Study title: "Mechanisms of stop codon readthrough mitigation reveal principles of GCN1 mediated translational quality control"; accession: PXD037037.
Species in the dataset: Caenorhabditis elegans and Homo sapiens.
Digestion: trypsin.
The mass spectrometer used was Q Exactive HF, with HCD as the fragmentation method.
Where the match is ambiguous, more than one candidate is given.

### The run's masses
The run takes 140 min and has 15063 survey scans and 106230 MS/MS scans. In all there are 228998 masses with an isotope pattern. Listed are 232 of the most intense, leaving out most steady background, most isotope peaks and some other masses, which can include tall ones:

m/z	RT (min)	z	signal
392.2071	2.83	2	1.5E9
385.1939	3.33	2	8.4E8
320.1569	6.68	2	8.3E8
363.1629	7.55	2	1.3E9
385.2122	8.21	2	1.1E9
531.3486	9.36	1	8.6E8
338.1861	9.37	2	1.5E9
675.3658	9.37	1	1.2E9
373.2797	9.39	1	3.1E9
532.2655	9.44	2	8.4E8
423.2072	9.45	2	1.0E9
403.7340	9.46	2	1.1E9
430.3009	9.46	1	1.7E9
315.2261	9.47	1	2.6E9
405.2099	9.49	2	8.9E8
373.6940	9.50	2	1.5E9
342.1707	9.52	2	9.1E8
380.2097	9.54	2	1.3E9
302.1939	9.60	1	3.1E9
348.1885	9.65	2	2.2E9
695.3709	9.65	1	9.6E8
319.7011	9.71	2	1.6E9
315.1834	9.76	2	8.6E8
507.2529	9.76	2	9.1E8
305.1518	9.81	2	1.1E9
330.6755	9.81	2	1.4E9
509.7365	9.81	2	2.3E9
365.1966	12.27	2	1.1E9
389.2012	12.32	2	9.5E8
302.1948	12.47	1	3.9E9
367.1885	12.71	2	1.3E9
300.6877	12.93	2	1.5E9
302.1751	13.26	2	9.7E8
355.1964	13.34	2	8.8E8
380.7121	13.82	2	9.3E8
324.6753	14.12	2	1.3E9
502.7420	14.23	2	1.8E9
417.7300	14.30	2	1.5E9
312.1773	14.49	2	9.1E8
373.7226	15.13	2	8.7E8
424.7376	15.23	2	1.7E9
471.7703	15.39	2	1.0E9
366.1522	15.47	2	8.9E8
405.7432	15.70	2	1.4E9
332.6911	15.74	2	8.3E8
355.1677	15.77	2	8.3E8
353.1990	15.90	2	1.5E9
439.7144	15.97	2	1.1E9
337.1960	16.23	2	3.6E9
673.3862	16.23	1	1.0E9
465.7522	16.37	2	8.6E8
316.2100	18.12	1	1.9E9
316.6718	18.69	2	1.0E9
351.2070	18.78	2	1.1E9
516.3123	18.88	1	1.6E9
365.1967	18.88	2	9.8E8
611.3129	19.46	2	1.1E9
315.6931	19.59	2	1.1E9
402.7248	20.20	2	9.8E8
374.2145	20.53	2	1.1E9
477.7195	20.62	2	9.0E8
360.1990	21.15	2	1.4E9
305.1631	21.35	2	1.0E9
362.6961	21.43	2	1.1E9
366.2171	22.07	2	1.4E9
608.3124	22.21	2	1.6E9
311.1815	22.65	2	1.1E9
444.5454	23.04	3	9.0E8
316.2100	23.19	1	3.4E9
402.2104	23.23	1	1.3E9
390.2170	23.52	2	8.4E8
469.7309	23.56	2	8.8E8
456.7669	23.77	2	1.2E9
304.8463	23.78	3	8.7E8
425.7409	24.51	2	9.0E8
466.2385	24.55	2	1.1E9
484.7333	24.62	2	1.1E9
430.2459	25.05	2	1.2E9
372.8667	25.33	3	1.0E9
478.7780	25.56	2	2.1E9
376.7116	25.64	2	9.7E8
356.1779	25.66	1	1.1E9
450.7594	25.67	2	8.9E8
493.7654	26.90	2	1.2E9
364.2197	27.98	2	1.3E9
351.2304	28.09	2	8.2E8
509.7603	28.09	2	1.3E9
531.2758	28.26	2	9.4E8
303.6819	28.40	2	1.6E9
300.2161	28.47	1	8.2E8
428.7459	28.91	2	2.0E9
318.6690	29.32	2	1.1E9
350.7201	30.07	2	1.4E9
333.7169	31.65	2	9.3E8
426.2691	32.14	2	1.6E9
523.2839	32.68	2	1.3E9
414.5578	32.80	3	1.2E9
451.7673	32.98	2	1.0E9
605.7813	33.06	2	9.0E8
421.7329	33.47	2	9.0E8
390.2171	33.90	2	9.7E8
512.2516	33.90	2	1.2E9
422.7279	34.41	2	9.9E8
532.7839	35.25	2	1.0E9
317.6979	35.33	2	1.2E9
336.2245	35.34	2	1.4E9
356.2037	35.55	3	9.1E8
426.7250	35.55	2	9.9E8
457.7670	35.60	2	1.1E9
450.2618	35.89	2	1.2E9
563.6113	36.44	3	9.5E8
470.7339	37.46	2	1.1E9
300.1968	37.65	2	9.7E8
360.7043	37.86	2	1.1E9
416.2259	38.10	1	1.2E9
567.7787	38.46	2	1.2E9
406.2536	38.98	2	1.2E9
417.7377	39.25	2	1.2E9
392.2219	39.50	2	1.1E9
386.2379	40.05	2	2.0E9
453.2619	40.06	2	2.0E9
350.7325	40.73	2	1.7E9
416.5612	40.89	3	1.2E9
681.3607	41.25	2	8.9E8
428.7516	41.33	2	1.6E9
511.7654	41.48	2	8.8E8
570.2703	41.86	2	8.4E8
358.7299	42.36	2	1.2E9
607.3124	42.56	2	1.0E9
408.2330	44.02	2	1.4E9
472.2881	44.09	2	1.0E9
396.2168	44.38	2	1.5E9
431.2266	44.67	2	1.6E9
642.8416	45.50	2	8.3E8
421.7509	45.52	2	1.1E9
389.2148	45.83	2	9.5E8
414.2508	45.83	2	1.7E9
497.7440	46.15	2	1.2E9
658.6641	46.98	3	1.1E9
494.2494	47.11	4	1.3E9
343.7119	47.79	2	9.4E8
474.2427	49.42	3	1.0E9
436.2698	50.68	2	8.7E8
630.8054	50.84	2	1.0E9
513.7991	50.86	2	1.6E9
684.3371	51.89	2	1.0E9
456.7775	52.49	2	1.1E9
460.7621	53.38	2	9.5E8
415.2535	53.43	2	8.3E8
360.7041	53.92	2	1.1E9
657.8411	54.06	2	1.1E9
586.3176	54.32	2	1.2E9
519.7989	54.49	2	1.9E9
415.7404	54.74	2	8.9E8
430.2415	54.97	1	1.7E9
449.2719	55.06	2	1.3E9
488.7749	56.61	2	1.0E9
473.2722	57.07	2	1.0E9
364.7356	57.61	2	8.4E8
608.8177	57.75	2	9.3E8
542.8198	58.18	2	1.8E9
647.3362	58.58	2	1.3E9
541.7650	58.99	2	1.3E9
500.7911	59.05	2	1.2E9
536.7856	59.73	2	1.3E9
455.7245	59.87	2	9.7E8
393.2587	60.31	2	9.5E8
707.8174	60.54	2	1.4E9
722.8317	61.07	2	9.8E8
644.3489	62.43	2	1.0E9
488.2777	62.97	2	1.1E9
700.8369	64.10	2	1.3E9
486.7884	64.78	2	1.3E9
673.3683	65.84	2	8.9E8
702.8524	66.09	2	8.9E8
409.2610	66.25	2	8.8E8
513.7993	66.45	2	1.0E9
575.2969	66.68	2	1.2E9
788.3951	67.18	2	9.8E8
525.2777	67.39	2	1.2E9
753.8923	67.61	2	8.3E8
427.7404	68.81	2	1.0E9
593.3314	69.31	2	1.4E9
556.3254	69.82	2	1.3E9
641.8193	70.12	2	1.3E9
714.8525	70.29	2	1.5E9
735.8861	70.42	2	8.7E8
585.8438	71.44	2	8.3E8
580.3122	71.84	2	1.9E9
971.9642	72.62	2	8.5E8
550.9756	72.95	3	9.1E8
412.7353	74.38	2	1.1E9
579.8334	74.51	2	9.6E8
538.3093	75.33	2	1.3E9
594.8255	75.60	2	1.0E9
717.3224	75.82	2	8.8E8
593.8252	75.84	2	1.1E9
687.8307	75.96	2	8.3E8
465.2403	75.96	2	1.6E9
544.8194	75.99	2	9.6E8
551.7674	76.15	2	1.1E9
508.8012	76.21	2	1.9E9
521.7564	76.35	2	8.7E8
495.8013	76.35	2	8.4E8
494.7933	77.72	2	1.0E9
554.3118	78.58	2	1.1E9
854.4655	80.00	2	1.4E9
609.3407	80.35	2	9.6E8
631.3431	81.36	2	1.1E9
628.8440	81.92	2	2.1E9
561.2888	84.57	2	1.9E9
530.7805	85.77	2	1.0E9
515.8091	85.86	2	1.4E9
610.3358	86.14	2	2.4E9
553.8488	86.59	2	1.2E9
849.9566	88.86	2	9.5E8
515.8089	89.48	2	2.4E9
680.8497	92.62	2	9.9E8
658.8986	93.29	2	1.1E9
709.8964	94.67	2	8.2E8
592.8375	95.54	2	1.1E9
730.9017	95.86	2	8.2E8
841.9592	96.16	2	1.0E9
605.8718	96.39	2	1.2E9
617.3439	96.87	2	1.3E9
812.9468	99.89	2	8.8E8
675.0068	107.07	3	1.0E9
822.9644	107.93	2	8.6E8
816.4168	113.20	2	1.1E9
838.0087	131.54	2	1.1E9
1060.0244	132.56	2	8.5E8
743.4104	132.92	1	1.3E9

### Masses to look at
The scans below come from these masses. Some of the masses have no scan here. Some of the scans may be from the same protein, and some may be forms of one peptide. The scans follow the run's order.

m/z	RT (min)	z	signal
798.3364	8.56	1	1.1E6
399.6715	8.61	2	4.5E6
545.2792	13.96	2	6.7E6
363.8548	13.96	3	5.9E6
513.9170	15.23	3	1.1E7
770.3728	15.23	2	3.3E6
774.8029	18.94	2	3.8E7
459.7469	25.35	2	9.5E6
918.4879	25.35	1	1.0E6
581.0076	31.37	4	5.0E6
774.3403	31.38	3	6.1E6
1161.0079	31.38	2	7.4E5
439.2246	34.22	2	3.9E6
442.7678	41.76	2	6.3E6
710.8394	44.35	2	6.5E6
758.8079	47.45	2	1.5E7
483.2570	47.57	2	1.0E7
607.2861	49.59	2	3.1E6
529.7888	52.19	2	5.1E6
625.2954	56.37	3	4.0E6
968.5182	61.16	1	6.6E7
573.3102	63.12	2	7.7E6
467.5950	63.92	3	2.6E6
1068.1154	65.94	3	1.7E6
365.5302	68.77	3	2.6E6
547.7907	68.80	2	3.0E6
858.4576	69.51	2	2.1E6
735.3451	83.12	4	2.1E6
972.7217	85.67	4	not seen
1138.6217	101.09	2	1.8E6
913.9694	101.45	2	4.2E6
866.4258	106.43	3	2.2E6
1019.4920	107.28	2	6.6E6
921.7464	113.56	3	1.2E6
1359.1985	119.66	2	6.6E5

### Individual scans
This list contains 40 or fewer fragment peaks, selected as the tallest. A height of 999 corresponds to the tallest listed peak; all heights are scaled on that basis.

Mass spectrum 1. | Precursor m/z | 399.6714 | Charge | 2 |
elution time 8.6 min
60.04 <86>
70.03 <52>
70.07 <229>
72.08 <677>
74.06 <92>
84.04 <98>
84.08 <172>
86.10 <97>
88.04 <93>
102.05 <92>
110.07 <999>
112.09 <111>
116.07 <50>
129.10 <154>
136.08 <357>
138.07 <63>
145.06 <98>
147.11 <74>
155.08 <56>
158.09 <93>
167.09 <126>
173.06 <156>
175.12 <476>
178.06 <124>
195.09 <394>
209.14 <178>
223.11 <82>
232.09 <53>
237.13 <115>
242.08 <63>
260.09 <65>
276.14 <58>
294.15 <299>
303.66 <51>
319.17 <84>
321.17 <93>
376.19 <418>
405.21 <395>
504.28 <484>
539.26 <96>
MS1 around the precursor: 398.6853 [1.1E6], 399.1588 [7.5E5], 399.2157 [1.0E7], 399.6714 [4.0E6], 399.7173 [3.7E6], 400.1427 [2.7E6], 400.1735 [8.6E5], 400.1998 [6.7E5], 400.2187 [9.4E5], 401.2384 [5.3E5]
Peptide call: DGSYGSGR (98%)
Fragment matches:
175.12: y1
319.17: y3
376.19: y4
539.26: y5
173.06: b2
260.09: b3
158.09: y1-NH3
242.08: b3-H2O
88.04: a1
145.06: a2
232.09: a3
60.04: imm. S
112.09: imm. R-NH3
136.08: imm. Y

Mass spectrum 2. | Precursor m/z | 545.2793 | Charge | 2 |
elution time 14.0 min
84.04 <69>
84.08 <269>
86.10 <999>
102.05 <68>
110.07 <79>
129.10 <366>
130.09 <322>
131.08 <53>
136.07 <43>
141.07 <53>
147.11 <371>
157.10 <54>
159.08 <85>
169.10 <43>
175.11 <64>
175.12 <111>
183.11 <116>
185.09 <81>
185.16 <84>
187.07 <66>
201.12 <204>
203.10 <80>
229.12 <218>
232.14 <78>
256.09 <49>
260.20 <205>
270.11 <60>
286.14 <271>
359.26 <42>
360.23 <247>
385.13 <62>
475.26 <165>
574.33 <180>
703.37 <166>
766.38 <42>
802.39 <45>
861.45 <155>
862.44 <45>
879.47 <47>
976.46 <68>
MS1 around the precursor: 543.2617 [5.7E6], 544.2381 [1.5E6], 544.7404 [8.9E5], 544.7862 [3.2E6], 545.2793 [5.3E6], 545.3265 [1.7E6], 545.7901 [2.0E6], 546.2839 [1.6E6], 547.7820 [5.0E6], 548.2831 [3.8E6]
Peptide call: LDGTEVN(+0.98)GRK (98%)
Fragment matches:
147.11: y1
360.23: y3
475.26: y4
574.33: y5
703.37: y6
861.45: y8
976.46: y9
229.12: b2
286.14: b3
129.10: y1-H2O
130.09: y1-NH3
201.12: a2
131.08: internal-GT-CO
141.07: internal-GT-H2O
159.08: internal-GT
84.04: imm. E-H2O
84.08: imm. K-NH3
86.10: imm. L/I
102.05: imm. E

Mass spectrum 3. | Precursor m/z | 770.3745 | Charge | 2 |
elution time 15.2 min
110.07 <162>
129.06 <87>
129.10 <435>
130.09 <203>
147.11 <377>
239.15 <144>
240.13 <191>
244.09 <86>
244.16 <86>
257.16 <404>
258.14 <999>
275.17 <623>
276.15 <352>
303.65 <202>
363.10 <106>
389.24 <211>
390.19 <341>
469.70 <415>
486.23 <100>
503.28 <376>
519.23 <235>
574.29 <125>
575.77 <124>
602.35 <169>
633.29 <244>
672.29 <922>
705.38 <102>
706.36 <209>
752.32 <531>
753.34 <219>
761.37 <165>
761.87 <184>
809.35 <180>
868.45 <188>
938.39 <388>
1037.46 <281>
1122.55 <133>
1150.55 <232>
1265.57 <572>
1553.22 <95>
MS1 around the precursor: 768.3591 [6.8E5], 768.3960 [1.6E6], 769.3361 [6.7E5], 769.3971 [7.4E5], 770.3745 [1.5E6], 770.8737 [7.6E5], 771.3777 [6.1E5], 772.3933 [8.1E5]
Peptide call: RAEEADHEVLDQK (99%)
Fragment matches:
147.11: y1
275.17: y2
390.19: y3
503.28: y4
602.35: y5
868.45: y7
486.23: b4
672.29: b6
809.35: b7
938.39: b8
469.70: b8^2
1037.46: b9
519.23: b9^2
1150.55: b10
575.77: b10^2
1265.57: b11
633.29: b11^2
129.10: y1-H2O
130.09: y1-NH3
257.16: y2-H2O
258.14: y2-NH3
1122.55: a10
761.37: p-H2O^2
244.09: internal-DQ
110.07: imm. H
761.87: p-H2O^2 13C

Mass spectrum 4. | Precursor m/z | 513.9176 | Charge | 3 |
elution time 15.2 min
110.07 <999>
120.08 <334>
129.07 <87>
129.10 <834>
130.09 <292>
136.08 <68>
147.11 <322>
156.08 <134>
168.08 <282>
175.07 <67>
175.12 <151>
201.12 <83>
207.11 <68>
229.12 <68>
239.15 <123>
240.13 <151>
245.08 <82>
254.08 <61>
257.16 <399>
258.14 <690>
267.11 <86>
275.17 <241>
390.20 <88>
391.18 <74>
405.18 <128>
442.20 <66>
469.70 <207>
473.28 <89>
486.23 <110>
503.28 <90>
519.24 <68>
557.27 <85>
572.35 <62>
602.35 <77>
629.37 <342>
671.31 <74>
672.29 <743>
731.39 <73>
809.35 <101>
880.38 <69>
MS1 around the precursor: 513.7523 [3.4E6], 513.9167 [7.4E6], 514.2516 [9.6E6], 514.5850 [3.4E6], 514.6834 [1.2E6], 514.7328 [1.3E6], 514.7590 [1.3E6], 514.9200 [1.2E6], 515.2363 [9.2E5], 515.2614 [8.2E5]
Same neutral mass as scan 3, at another charge and at about the same time. Recurring here: scan 3's b7, b8^2, b9^2, y1, y2, y3, y4 and y5.
Peptide call: RAEEADHEVLDQK (99%)
Fragment matches:
147.11: y1
275.17: y2
390.20: y3
503.28: y4
602.35: y5
731.39: y6
486.23: b4
557.27: b5
672.29: b6
809.35: b7
405.18: b7^2
469.70: b8^2
519.24: b9^2
129.10: y1-H2O
130.09: y1-NH3
257.16: y2-H2O
258.14: y2-NH3
201.12: internal-EV-CO
229.12: internal-EV
267.11: internal-HE
110.07: imm. H

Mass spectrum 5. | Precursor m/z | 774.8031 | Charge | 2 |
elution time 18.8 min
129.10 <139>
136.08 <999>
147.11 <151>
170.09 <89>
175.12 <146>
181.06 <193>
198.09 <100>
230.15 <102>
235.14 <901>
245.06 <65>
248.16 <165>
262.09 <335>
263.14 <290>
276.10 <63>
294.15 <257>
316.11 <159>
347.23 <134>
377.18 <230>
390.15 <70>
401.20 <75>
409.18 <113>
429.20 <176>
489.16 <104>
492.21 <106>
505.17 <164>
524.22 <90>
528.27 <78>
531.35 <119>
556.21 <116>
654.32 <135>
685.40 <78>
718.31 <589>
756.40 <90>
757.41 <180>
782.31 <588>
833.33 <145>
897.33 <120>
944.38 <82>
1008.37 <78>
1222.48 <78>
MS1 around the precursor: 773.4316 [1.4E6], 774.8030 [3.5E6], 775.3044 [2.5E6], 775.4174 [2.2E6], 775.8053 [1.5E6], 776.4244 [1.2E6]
Peptide call: YVNM(+15.99)QDPEM(+31.99)DMK (45%); YVNM(+15.99)QDPEMDM(+31.99)K (45%)
Fragment matches (top candidate):
147.11: y1
556.21: y4
782.31: y6
897.33: y7
263.14: b2
377.18: b3
524.22: b4
129.10: y1-H2O
1008.37: y8-NH3
235.14: a2
262.09: internal-NM(+15.99)
505.17: internal-NM(+15.99)QD
136.08: imm. Y

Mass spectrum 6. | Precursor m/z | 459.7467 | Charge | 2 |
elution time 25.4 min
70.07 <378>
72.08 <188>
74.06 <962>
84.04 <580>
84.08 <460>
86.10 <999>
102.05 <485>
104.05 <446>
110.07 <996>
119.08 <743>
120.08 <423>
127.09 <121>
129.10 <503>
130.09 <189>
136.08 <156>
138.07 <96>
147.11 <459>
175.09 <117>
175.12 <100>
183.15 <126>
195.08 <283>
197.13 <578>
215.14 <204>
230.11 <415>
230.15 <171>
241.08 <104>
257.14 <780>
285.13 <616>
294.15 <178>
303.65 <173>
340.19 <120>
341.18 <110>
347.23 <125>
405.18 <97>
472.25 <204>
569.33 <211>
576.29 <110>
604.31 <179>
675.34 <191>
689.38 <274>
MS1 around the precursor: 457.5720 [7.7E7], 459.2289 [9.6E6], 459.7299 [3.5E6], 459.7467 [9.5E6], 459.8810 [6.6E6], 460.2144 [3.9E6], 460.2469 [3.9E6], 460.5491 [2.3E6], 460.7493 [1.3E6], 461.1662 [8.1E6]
Peptide call: TQLNDSLK (99%)
Fragment matches:
147.11: y1
347.23: y3
576.29: y5
689.38: y6
230.11: b2
129.10: y1-H2O
130.09: y1-NH3
74.06: a1
84.04: imm. Q-NH3
84.08: imm. K-NH3
86.10: imm. L/I

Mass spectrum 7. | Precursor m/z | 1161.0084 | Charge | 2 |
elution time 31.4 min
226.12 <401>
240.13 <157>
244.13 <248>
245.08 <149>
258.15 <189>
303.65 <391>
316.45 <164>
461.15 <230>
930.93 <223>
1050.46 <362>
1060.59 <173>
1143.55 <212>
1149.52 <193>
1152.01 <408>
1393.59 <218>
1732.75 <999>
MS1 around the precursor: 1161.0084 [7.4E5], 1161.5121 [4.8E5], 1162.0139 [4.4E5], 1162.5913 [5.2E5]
Peptide call: ESEDKPEIEDVGSDEEEEKK (90%)
Fragment matches:
1050.46: y9
1149.52: y10
1393.59: y12
1732.75: y15
930.93: y16^2
461.15: b4
1152.01: p-H2O^2
240.13: internal-EK-H2O
244.13: internal-DK
245.08: internal-ED
258.15: internal-EK

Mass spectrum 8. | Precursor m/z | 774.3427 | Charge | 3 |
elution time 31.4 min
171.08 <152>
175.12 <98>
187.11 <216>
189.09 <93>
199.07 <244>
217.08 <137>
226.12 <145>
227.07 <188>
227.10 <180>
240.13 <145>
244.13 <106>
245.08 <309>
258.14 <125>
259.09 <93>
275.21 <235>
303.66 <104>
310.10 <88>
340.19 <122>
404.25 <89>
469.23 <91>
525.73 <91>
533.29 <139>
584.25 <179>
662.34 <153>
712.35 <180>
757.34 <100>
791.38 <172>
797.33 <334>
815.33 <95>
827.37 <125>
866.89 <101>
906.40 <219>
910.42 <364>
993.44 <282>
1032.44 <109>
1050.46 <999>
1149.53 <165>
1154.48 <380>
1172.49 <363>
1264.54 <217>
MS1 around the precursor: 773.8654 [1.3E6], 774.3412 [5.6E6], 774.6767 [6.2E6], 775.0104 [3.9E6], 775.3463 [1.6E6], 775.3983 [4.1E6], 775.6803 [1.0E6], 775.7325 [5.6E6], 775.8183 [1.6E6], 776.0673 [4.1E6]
Peptide call: ESEDKPEIEDVGSDEEEEKK (99%)
Fragment matches:
275.21: y2
404.25: y3
533.29: y4
662.34: y5
791.38: y6
906.40: y7
993.44: y8
1050.46: y9
525.73: y9^2
1149.53: y10
1264.54: y11
866.89: y15^2
217.08: b2
815.33: b7
1172.49: b10
258.14: y4-H2O^2
1032.44: y9-H2O
199.07: b2-H2O
797.33: b7-H2O
910.42: b8-H2O
1154.48: b10-H2O
189.09: a2
227.07: internal-ED-H2O
227.10: internal-PE
244.13: internal-DK
245.08: internal-ED
259.09: internal-EE
340.19: internal-PEI
469.23: internal-PEIE
584.25: internal-PEIED

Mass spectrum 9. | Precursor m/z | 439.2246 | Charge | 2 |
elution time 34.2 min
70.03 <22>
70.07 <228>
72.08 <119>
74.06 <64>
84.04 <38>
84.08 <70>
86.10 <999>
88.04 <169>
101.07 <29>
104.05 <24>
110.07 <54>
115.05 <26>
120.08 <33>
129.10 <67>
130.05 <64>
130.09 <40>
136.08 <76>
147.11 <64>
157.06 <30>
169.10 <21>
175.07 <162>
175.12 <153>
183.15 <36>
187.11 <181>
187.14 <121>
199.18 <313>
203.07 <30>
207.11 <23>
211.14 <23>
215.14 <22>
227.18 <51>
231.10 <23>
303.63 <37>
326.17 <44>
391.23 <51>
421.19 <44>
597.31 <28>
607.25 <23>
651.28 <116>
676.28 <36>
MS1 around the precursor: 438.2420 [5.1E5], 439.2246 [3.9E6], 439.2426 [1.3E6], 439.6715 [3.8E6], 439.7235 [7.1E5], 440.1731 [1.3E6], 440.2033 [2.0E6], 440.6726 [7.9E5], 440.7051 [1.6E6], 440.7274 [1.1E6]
Peptide call: LITEMDR (70%)
Fragment matches:
175.12: y1
421.19: y3
651.28: y5
227.18: b2
199.18: a2
187.14: internal-IT-CO
215.14: internal-IT
231.10: internal-TE
74.06: imm. T
84.04: imm. E-H2O
86.10: imm. L/I
88.04: imm. D
104.05: imm. M

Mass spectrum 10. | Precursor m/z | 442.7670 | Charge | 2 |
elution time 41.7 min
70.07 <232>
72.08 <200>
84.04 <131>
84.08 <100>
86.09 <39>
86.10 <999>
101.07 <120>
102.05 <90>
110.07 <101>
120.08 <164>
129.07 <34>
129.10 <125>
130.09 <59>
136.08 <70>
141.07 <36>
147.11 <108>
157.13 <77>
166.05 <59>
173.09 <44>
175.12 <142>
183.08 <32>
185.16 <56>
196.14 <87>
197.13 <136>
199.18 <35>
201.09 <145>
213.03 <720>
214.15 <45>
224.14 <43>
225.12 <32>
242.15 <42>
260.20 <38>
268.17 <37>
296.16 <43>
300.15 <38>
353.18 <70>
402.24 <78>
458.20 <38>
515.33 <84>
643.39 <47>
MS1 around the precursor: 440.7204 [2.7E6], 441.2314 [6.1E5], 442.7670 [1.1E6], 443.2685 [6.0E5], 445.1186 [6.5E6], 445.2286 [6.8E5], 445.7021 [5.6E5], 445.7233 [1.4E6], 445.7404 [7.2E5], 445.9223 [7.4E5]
Peptide call: QLQIQVR (95%)
Fragment matches:
175.12: y1
402.24: y3
515.33: y4
643.39: y5
242.15: b2
224.14: b2-H2O
225.12: b2-NH3
353.18: b3-NH3
101.07: a1
214.15: a2
72.08: imm. V
84.04: imm. Q-NH3
86.10: imm. L/I

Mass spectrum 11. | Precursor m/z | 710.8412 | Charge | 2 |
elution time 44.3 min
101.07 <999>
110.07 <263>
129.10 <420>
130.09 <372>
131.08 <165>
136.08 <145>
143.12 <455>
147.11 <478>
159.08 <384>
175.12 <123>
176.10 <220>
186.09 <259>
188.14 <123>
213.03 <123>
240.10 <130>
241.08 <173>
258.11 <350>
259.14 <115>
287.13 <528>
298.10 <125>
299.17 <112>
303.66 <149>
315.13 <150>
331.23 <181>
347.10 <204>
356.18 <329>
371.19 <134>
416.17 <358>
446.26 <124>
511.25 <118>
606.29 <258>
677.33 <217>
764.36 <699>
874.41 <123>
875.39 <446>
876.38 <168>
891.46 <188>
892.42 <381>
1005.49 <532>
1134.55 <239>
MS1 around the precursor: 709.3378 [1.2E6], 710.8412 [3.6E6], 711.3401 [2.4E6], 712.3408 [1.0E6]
Peptide call: TGQELQSAC(+57.02)DALK (99%)
Fragment matches:
147.11: y1
331.23: y3
446.26: y4
606.29: y5
677.33: y6
764.36: y7
892.42: y8
1005.49: y9
1134.55: y10
159.08: b2
287.13: b3
416.17: b4
129.10: y1-H2O
130.09: y1-NH3
874.41: y8-H2O
875.39: y8-NH3
511.25: b5-H2O
131.08: a2
259.14: a3
186.09: internal-GQ
240.10: internal-QE-H2O
258.11: internal-QE
315.13: internal-GQE
347.10: internal-AC(+57.02)D
371.19: internal-QEL
101.07: imm. Q

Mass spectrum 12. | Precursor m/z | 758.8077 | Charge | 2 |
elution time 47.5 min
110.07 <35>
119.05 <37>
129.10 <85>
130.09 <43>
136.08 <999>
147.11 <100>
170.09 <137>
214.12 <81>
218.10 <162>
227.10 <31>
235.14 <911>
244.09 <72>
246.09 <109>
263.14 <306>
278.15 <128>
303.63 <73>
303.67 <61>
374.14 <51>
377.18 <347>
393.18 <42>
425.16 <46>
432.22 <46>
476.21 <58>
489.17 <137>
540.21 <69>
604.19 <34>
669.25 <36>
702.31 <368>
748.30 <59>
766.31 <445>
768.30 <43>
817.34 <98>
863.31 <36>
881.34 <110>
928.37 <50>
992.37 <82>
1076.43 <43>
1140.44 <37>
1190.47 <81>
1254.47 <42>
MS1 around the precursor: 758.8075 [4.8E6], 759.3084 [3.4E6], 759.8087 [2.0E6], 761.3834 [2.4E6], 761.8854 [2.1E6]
Peptide call: YVNMQDPEM(+15.99)DMK (99%)
Fragment matches:
147.11: y1
278.15: y2
393.18: y3
540.21: y4
669.25: y5
766.31: y6
881.34: y7
1140.44: y9
1254.47: y10
263.14: b2
377.18: b3
129.10: y1-H2O
130.09: y1-NH3
476.21: y4-CH4SO
702.31: y6-CH4SO
748.30: y6-H2O
817.34: y7-CH4SO
992.37: y8-NH3
1190.47: y10-CH4SO
235.14: a2
214.12: internal-VN
218.10: internal-NM-CO
227.10: internal-PE
244.09: internal-QD
246.09: internal-NM
489.17: internal-DPEM(+15.99)
136.08: imm. Y

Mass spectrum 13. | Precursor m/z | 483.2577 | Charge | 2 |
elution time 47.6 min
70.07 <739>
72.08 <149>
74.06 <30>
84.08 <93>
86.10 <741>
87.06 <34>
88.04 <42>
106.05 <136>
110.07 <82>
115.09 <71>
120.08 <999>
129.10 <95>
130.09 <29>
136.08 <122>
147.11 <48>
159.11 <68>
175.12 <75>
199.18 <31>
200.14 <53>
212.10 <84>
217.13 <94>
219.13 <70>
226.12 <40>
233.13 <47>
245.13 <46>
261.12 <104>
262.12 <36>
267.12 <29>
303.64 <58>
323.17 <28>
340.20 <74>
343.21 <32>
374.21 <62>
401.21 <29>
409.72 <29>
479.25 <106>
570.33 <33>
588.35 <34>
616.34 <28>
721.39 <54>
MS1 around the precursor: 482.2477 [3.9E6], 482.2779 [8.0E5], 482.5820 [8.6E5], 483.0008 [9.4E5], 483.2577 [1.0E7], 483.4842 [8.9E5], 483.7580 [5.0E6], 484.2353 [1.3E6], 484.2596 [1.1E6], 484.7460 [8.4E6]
Peptide call: FPNKPYLS (99%)
Fragment matches:
106.05: y1
219.13: y2
479.25: y4
721.39: y6
409.72: y7^2
245.13: b2
88.04: y1-H2O
401.21: y7-NH3^2
217.13: a2
212.10: internal-PN
233.13: internal-PY-CO
261.12: internal-PY
340.20: internal-PNK
374.21: internal-PYL
70.07: imm. P
84.08: imm. K-NH3
86.10: imm. L/I
87.06: imm. N
120.08: imm. F
136.08: imm. Y

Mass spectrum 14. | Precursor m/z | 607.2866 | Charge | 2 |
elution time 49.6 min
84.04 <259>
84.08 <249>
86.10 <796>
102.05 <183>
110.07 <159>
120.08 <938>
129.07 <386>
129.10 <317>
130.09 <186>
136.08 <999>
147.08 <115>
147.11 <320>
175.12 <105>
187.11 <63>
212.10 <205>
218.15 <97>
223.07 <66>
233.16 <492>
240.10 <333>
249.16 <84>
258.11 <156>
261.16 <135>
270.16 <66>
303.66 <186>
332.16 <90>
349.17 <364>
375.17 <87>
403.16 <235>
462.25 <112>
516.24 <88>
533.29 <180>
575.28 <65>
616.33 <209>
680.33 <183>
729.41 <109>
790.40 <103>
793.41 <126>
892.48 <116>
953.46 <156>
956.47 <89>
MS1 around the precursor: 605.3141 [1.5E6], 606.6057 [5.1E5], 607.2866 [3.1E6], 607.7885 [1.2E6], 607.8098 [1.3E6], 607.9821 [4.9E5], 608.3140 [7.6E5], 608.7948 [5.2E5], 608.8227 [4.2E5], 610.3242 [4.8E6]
Peptide call: EQYLM(+15.99)AISDK (90%)
Fragment matches:
147.11: y1
349.17: y3
462.25: y4
533.29: y5
680.33: y6
793.41: y7
956.47: y8
258.11: b2
129.10: y1-H2O
130.09: y1-NH3
616.33: y6-CH4SO
729.41: y7-CH4SO
892.48: y8-CH4SO
240.10: b2-H2O
403.16: b3-H2O
516.24: b4-H2O
102.05: a1
332.16: internal-LM(+15.99)A
84.04: imm. E-H2O
84.08: imm. K-NH3
86.10: imm. L/I
136.08: imm. Y

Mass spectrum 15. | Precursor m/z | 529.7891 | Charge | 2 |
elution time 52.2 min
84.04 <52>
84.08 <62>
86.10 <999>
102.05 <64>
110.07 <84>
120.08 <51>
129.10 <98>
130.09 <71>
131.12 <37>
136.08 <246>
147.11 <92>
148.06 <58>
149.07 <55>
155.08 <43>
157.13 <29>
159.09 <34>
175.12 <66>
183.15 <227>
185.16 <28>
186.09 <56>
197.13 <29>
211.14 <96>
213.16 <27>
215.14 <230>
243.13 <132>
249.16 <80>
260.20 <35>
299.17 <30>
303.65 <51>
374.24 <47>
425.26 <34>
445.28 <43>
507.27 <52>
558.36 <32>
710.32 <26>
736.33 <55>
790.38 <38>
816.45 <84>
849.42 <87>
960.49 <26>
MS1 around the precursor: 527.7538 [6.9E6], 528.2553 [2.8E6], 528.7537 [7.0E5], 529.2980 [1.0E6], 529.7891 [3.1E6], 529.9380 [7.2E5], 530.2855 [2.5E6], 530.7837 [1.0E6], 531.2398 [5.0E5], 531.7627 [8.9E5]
Peptide call: LEEELANLK (99%)
Fragment matches:
147.11: y1
260.20: y2
374.24: y3
445.28: y4
558.36: y5
816.45: y7
243.13: b2
129.10: y1-H2O
130.09: y1-NH3
215.14: a2
186.09: internal-AN
299.17: internal-LAN
84.04: imm. E-H2O
84.08: imm. K-NH3
86.10: imm. L/I
102.05: imm. E

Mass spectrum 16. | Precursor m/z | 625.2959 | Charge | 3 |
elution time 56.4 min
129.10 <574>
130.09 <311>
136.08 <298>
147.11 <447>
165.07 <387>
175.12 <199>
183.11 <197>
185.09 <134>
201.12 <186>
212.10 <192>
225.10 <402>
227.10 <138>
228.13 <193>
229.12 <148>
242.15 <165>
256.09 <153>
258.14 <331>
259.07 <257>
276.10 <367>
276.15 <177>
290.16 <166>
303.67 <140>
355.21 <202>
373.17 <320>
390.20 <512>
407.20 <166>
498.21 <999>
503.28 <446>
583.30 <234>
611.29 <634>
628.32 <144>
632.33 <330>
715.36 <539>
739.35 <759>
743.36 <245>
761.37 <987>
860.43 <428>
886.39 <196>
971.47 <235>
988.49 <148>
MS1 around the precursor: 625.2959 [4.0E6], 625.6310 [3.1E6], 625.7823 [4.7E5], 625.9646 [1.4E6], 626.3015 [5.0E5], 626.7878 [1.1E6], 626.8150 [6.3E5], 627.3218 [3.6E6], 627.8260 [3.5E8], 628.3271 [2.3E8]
Peptide call: HSLC(+57.02)LQM(+15.99)QVEELNEK (99%)
Fragment matches:
147.11: y1
276.15: y2
390.20: y3
503.28: y4
632.33: y5
761.37: y6
860.43: y7
988.49: y8
225.10: b2
498.21: b4
611.29: b5
739.35: b6
886.39: b7
129.10: y1-H2O
130.09: y1-NH3
258.14: y2-H2O
373.17: y3-NH3
743.36: y6-H2O
971.47: y8-NH3
583.30: a5
183.11: internal-SL-H2O
201.12: internal-SL
228.13: internal-QV
229.12: internal-VE
242.15: internal-LQ
276.10: internal-QM(+15.99)

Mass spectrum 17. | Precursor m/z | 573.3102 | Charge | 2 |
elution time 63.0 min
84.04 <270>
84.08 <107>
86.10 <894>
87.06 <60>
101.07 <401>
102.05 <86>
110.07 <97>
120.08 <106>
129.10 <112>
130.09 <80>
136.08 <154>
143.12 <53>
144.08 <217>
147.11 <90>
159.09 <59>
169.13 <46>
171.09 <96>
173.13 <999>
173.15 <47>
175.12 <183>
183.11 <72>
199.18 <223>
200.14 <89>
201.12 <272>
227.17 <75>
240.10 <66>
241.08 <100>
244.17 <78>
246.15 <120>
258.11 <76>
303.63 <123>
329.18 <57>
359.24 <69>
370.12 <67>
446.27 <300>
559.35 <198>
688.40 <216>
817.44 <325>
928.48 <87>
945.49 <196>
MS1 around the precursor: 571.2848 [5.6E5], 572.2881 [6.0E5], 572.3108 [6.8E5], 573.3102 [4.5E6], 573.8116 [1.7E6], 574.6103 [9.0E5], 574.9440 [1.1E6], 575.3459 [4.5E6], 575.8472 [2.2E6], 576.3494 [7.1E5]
Peptide call: SLQEELSLAR (99%)
Fragment matches:
175.12: y1
246.15: y2
359.24: y3
446.27: y4
559.35: y5
688.40: y6
817.44: y7
945.49: y8
201.12: b2
329.18: b3
928.48: y8-NH3
183.11: b2-H2O
173.13: a2
240.10: internal-QE-H2O
258.11: internal-QE
84.04: imm. E-H2O
86.10: imm. L/I
101.07: imm. Q
102.05: imm. E

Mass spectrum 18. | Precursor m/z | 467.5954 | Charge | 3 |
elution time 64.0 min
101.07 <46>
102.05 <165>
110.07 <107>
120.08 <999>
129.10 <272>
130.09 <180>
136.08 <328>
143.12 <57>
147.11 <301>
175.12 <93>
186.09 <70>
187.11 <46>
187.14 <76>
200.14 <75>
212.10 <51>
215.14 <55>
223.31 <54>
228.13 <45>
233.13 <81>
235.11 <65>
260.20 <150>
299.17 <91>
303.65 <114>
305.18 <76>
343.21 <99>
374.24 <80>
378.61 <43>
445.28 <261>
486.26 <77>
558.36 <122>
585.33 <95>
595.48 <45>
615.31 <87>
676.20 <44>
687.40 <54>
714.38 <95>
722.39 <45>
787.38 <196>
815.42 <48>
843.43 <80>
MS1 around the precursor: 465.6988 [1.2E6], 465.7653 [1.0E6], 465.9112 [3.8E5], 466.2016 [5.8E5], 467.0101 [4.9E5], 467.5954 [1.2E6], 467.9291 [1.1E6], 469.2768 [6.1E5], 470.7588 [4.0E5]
Compared with scan 15, this peptide measures about 342.20 Da heavier. Shared peaks include scan 15's y1, y2, y3, y4 and y5. Shifted by that mass: scan 15's b2 to 585.33 (b5 here).
Peptide call: VSRLEEELANLK (99%)
Fragment matches:
147.11: y1
260.20: y2
374.24: y3
445.28: y4
558.36: y5
687.40: y6
187.11: b2
343.21: b3
585.33: b5
714.38: b6
843.43: b7
129.10: y1-H2O
130.09: y1-NH3
299.17: internal-LAN
102.05: imm. E

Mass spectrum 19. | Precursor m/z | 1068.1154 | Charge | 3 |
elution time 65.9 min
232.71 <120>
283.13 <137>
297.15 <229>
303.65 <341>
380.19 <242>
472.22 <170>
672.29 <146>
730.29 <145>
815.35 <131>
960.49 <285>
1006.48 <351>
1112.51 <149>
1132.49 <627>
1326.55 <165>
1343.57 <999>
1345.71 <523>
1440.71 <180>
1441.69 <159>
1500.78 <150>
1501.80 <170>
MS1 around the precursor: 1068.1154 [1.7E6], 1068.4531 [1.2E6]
Peptide call: no confident match

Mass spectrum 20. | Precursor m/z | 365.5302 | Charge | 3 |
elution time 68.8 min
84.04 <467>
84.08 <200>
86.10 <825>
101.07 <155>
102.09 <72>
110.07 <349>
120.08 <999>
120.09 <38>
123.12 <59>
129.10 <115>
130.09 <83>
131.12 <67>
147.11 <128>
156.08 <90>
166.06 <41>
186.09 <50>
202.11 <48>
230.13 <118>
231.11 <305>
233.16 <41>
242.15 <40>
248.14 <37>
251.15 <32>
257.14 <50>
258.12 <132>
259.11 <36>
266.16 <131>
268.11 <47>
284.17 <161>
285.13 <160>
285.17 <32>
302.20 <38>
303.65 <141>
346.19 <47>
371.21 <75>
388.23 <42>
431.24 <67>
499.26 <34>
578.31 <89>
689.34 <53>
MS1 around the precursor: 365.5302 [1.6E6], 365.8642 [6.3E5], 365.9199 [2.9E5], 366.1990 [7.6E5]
Peptide call: QFLQFFHK (99%)
Fragment matches:
147.11: y1
284.17: y2
431.24: y3
578.31: y4
129.10: y1-H2O
130.09: y1-NH3
266.16: y2-H2O
689.34: y5-NH3
258.12: b2-H2O
259.11: b2-NH3
371.21: b3-H2O
499.26: b4-H2O
101.07: a1
248.14: a2
242.15: internal-LQ
257.14: internal-FH-CO
285.13: internal-FH
84.04: imm. Q-NH3
84.08: imm. K-NH3
86.10: imm. L/I
110.07: imm. H
120.08: imm. F

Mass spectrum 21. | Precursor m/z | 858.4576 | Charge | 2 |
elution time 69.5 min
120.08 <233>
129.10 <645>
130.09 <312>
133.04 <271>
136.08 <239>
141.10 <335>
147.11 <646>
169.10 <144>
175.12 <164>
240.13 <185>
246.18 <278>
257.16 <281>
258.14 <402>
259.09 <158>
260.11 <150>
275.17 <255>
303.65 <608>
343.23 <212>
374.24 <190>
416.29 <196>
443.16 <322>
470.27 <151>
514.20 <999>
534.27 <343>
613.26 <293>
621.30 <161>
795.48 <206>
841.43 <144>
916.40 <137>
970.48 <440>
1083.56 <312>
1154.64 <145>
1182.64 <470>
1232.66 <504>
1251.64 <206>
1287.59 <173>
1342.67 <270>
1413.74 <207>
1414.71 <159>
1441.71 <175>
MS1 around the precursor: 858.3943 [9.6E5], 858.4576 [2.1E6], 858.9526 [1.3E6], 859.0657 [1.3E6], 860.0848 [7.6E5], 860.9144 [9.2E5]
Peptide call: RIAELEEELVC(+57.02)VQK (90%)
Fragment matches:
147.11: y1
275.17: y2
374.24: y3
534.27: y4
470.27: b4
841.43: b7
970.48: b8
1083.56: b9
1182.64: b10
1342.67: b11
1441.71: b12
129.10: y1-H2O
130.09: y1-NH3
257.16: y2-H2O
258.14: y2-NH3
1154.64: a10
1413.74: a12
133.04: imm. C(cam)

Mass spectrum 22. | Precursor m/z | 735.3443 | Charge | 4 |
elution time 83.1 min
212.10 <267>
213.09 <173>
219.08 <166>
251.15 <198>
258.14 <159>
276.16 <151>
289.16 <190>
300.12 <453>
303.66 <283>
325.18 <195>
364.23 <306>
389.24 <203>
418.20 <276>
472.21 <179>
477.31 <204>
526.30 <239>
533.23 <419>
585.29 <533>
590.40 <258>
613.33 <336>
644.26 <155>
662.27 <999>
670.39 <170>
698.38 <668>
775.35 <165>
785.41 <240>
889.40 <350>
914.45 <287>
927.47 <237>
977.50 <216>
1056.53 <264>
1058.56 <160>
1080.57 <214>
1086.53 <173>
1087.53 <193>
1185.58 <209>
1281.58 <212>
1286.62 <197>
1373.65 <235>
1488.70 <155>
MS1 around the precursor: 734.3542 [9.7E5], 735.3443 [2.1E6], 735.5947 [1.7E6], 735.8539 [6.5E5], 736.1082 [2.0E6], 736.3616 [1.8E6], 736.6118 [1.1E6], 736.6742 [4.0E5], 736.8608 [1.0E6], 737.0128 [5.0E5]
Peptide call: ERDALLSETAFSMNSTEENSLSHLEK (99%)
Fragment matches:
276.16: y2
389.24: y3
526.30: y4
613.33: y5
1056.53: y9
1185.58: y10
1286.62: y11
1373.65: y12
472.21: b4
585.29: b5
698.38: b6
785.41: b7
914.45: b8
1086.53: b10
258.14: y2-H2O
670.39: a6
1087.53: b10 13C

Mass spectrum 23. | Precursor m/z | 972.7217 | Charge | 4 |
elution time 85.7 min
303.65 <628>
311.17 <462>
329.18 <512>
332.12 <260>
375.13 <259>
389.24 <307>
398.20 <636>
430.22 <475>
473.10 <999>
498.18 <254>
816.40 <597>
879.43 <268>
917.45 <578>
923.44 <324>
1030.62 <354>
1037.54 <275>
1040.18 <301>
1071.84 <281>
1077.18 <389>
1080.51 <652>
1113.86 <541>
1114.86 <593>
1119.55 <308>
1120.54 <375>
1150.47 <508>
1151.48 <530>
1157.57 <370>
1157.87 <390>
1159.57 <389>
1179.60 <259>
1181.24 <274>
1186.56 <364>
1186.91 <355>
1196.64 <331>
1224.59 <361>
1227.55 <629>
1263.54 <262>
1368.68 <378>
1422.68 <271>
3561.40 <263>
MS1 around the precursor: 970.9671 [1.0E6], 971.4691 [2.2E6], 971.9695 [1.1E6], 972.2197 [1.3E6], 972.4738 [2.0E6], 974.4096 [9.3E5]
Peptide call: NTLSIQLC(+57.02)DTSQSLRENQQHYGDLLNHC(+57.02)AVLEK isolated at M+3 (55%)
Fragment matches:
389.24: y3
1196.64: y10
1368.68: y12
329.18: b3
1179.60: y10-NH3
311.17: b3-H2O
398.20: b4-H2O

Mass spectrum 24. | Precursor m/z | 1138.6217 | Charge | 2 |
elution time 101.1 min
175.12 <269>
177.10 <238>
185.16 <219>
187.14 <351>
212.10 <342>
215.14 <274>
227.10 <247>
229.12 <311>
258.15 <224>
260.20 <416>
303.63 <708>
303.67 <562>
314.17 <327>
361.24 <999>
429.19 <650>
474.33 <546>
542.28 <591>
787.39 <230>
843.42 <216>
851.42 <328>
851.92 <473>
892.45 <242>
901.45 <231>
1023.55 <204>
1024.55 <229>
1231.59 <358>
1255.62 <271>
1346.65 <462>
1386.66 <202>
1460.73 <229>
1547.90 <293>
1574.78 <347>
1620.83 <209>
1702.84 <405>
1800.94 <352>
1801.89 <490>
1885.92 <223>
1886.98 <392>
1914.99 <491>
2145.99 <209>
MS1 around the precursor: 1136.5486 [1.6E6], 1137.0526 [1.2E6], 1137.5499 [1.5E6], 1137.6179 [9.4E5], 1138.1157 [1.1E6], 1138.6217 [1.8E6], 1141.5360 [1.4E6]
Peptide call: LDAELIQYREDLNQVITIK isolated at M+2 (65%); LDAELIQYREDLN(+0.98)QVITIK isolated at M+1 (25%); LDAELIQYREDLNQ(+0.98)VITIK isolated at M+1 (10%)
Fragment matches (top candidate):
260.20: y2
361.24: y3
474.33: y4
1023.55: y17^2
229.12: b2
429.19: b4
542.28: b5
1346.65: b11
787.39: b13^2
851.42: b14^2
1800.94: b15
892.45: b15-NH3^2
314.17: internal-AEL
851.92: b14^2 13C

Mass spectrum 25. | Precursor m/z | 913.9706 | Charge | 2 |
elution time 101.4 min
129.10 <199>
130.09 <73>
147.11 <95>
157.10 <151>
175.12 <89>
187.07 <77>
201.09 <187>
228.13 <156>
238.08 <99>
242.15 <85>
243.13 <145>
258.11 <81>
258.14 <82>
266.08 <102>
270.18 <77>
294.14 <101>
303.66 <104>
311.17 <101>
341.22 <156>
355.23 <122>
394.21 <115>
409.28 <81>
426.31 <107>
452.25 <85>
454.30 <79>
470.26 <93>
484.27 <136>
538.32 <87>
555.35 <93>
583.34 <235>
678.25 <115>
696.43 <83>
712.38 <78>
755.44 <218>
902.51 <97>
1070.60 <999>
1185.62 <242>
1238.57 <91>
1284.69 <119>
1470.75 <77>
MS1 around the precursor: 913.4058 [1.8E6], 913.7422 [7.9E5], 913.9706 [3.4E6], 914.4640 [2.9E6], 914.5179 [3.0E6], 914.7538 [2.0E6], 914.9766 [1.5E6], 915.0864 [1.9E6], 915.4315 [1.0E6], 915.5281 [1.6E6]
Peptide call: GVAEGEVDPAFGPLEALR (90%)
Fragment matches:
175.12: y1
755.44: y7
902.51: y8
1070.60: y10
1185.62: y11
1284.69: y12
1470.75: y14
157.10: b2
228.13: b3
129.10: a2
187.07: internal-EG
201.09: internal-AE
243.13: internal-LE
258.11: internal-AEG

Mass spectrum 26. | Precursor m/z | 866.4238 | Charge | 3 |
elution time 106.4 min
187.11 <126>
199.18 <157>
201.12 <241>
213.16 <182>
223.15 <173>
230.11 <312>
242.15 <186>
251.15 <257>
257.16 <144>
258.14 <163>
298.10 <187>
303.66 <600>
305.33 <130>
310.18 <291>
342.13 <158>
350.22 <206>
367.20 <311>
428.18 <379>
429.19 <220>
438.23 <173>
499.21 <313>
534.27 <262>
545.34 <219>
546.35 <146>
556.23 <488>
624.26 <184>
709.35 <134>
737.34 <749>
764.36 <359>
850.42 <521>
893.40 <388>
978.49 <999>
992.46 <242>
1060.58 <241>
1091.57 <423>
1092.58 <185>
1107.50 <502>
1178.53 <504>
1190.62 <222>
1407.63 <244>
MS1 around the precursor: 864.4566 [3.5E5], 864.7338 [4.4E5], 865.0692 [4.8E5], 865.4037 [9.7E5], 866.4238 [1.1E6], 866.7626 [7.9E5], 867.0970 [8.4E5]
Peptide call: LHEDELLQLVTQADVETEMQQK (90%)
Fragment matches:
534.27: y4
764.36: y6
893.40: y7
992.46: y8
1107.50: y9
1178.53: y10
1407.63: y12
251.15: b2
624.26: b5
737.34: b6
850.42: b7
978.49: b8
1091.57: b9
257.16: y2-H2O
258.14: y2-NH3
223.15: a2
709.35: a6
201.12: internal-VT
213.16: internal-LV
230.11: internal-TQ
242.15: internal-LQ

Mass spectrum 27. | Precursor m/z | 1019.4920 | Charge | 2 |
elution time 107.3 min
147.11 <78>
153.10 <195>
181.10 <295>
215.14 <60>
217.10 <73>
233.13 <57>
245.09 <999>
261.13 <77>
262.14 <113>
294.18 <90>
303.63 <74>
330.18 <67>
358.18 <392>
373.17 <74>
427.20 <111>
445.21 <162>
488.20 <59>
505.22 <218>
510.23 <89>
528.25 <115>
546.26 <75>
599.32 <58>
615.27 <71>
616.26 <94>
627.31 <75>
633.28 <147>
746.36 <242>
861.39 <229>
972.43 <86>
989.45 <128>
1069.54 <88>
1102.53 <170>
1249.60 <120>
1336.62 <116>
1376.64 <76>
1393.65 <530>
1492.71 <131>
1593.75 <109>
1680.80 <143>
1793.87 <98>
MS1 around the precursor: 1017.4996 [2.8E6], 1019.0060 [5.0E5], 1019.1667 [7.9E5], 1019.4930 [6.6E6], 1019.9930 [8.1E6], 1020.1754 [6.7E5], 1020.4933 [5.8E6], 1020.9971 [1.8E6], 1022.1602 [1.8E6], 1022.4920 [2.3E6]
Peptide call: PM(+15.99)LSTVGSFLQDLQNEDK (98%)
Fragment matches:
147.11: y1
262.14: y2
505.22: y4
633.28: y5
746.36: y6
861.39: y7
989.45: y8
1102.53: y9
1249.60: y10
1336.62: y11
1393.65: y12
1492.71: y13
1593.75: y14
1680.80: y15
1793.87: y16
245.09: b2
358.18: b3
445.21: b4
546.26: b5
373.17: y3-H2O
488.20: y4-NH3
615.27: y5-H2O
616.26: y5-NH3
972.43: y8-NH3
1376.64: y12-NH3
181.10: b2-CH4SO
294.18: b3-CH4SO
427.20: b4-H2O
528.25: b5-H2O
627.31: b6-H2O
217.10: a2
330.18: a3
233.13: internal-M(+15.99)L-CO
261.13: internal-M(+15.99)L

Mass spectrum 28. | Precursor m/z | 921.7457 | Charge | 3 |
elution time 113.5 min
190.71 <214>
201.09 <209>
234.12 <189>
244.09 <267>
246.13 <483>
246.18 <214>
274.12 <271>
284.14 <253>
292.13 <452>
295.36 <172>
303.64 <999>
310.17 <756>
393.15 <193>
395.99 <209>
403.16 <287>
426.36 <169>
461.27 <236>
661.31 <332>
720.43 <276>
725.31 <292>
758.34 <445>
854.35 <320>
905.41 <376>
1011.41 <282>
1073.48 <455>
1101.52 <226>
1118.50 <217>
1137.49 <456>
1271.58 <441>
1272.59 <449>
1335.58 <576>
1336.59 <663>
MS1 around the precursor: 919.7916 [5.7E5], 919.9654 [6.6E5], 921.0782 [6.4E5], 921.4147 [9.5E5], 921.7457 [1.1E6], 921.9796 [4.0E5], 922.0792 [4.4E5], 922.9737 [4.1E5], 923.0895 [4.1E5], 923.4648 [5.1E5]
Peptide call: C(+57.02)LEAGINFMVYQPTPWEAASDSM(+15.99)K isolated at M+2 (85%)
Fragment matches:
292.13: y5^2
725.31: y7
854.35: y8
1137.49: y10
1335.58: y12
274.12: b2
403.16: b3
758.34: b7
905.41: b8
1073.48: y10-CH4SO
1271.58: y12-CH4SO
1118.50: b10-NH3
246.13: a2
1272.59: y12-CH4SO 13C
1336.59: y12 13C

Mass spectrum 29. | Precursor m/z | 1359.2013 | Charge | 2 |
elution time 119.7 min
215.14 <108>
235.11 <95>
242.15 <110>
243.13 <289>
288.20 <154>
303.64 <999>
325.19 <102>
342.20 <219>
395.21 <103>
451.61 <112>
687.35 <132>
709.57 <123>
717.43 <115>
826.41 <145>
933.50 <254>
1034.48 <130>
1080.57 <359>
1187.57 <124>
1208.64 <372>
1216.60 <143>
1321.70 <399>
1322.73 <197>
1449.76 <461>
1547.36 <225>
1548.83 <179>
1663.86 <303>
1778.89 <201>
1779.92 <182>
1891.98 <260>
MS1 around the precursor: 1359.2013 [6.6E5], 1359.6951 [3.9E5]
Peptide call: IEVLQNELDDVQLQFSEQSTLIR (99%)
Fragment matches:
288.20: y2
717.43: y6
933.50: y8
1080.57: y9
1208.64: y10
1321.70: y11
1449.76: y12
1548.83: y13
1663.86: y14
1778.89: y15
1891.98: y16
243.13: b2
342.20: b3
215.14: a2
235.11: internal-FS
242.15: internal-LQ

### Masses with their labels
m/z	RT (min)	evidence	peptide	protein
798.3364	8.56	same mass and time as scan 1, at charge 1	DGSYGSGR	SRSF4
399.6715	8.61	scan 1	DGSYGSGR	SRSF4
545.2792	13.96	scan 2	LDGTEVN(+0.98)GRK	SRSF4
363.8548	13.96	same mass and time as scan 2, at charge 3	LDGTEVN(+0.98)GRK	SRSF4
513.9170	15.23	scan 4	RAEEADHEVLDQK	GOLGB1
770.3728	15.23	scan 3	RAEEADHEVLDQK	GOLGB1
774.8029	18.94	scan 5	YVNM(+15.99)QDPEM(+31.99)DMK (site uncertain)	NDUFS8
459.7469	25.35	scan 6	TQLNDSLK	GOLGB1
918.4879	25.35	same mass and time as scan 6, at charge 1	TQLNDSLK	GOLGB1
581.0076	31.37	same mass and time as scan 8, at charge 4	ESEDKPEIEDVGSDEEEEKK	HSP90AA1
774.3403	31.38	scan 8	ESEDKPEIEDVGSDEEEEKK	HSP90AA1
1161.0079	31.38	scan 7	ESEDKPEIEDVGSDEEEEKK	HSP90AA1
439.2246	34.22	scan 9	LITEMDR (uncertain)	GOLGB1, if the peptide is right
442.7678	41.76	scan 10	QLQIQVR	GOLGB1
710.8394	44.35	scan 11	TGQELQSAC(+57.02)DALK	GOLGB1
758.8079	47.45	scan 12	YVNMQDPEM(+15.99)DMK	NDUFS8
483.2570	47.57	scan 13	FPNKPYLS	CHCHD1
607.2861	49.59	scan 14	EQYLM(+15.99)AISDK	GOLGB1
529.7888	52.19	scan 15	LEEELANLK	GOLGB1
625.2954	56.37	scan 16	HSLC(+57.02)LQM(+15.99)QVEELNEK	MCUB
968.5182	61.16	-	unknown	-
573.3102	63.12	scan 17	SLQEELSLAR	GOLGB1
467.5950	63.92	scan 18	VSRLEEELANLK	GOLGB1
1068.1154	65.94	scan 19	unknown	-
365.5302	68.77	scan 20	QFLQFFHK	MCUB
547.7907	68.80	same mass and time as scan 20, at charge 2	QFLQFFHK	MCUB
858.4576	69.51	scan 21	RIAELEEELVC(+57.02)VQK	GOLGB1
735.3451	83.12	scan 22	ERDALLSETAFSMNSTEENSLSHLEK	GOLGB1
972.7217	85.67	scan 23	NTLSIQLC(+57.02)DTSQSLRENQQHYGDLLNHC(+57.02)AVLEK isolated at M+3 (uncertain)	GOLGB1, if the peptide is right
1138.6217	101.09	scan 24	LDAELIQYREDLNQVITIK isolated at M+2 (uncertain)	GOLGB1
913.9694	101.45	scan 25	GVAEGEVDPAFGPLEALR	MGAT4B
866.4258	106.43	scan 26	LHEDELLQLVTQADVETEMQQK	GOLGB1
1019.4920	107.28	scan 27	PM(+15.99)LSTVGSFLQDLQNEDK	MCUB
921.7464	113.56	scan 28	C(+57.02)LEAGINFMVYQPTPWEAASDSM(+15.99)K isolated at M+2	MRPL18
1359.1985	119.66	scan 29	IEVLQNELDDVQLQFSEQSTLIR	GOLGB1

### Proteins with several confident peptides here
- Scans 1 and 2: 2 peptides of Serine/arginine-rich splicing factor 4 (SRSF4, Q08170, Homo sapiens). These scans cover residues 76-83 and 160-169 of its 494 residues.
- Scans 3, 4, 6, 10, 11, 14, 15, 17, 18, 21, 22, 24, 26 and 29: 13 peptides of Golgin subfamily B member 1 (GOLGB1, Q14789, Homo sapiens). These scans cover residues 232-253, 387-399, 584-596, 812-834, 1009-1020, 1235-1241, 1501-1510, 2529-2547, 2654-2667, 2780-2805, 2968-2977 and 3032-3039 of its 3259 residues. Scans 9 and 23 may belong here too.
- Scans 16, 20 and 27: 3 peptides of Calcium uniporter regulatory subunit MCUb, mitochondrial (MCUB, Q9NWR8, Homo sapiens). These scans cover residues 88-105, 283-290 and 321-335 of its 336 residues.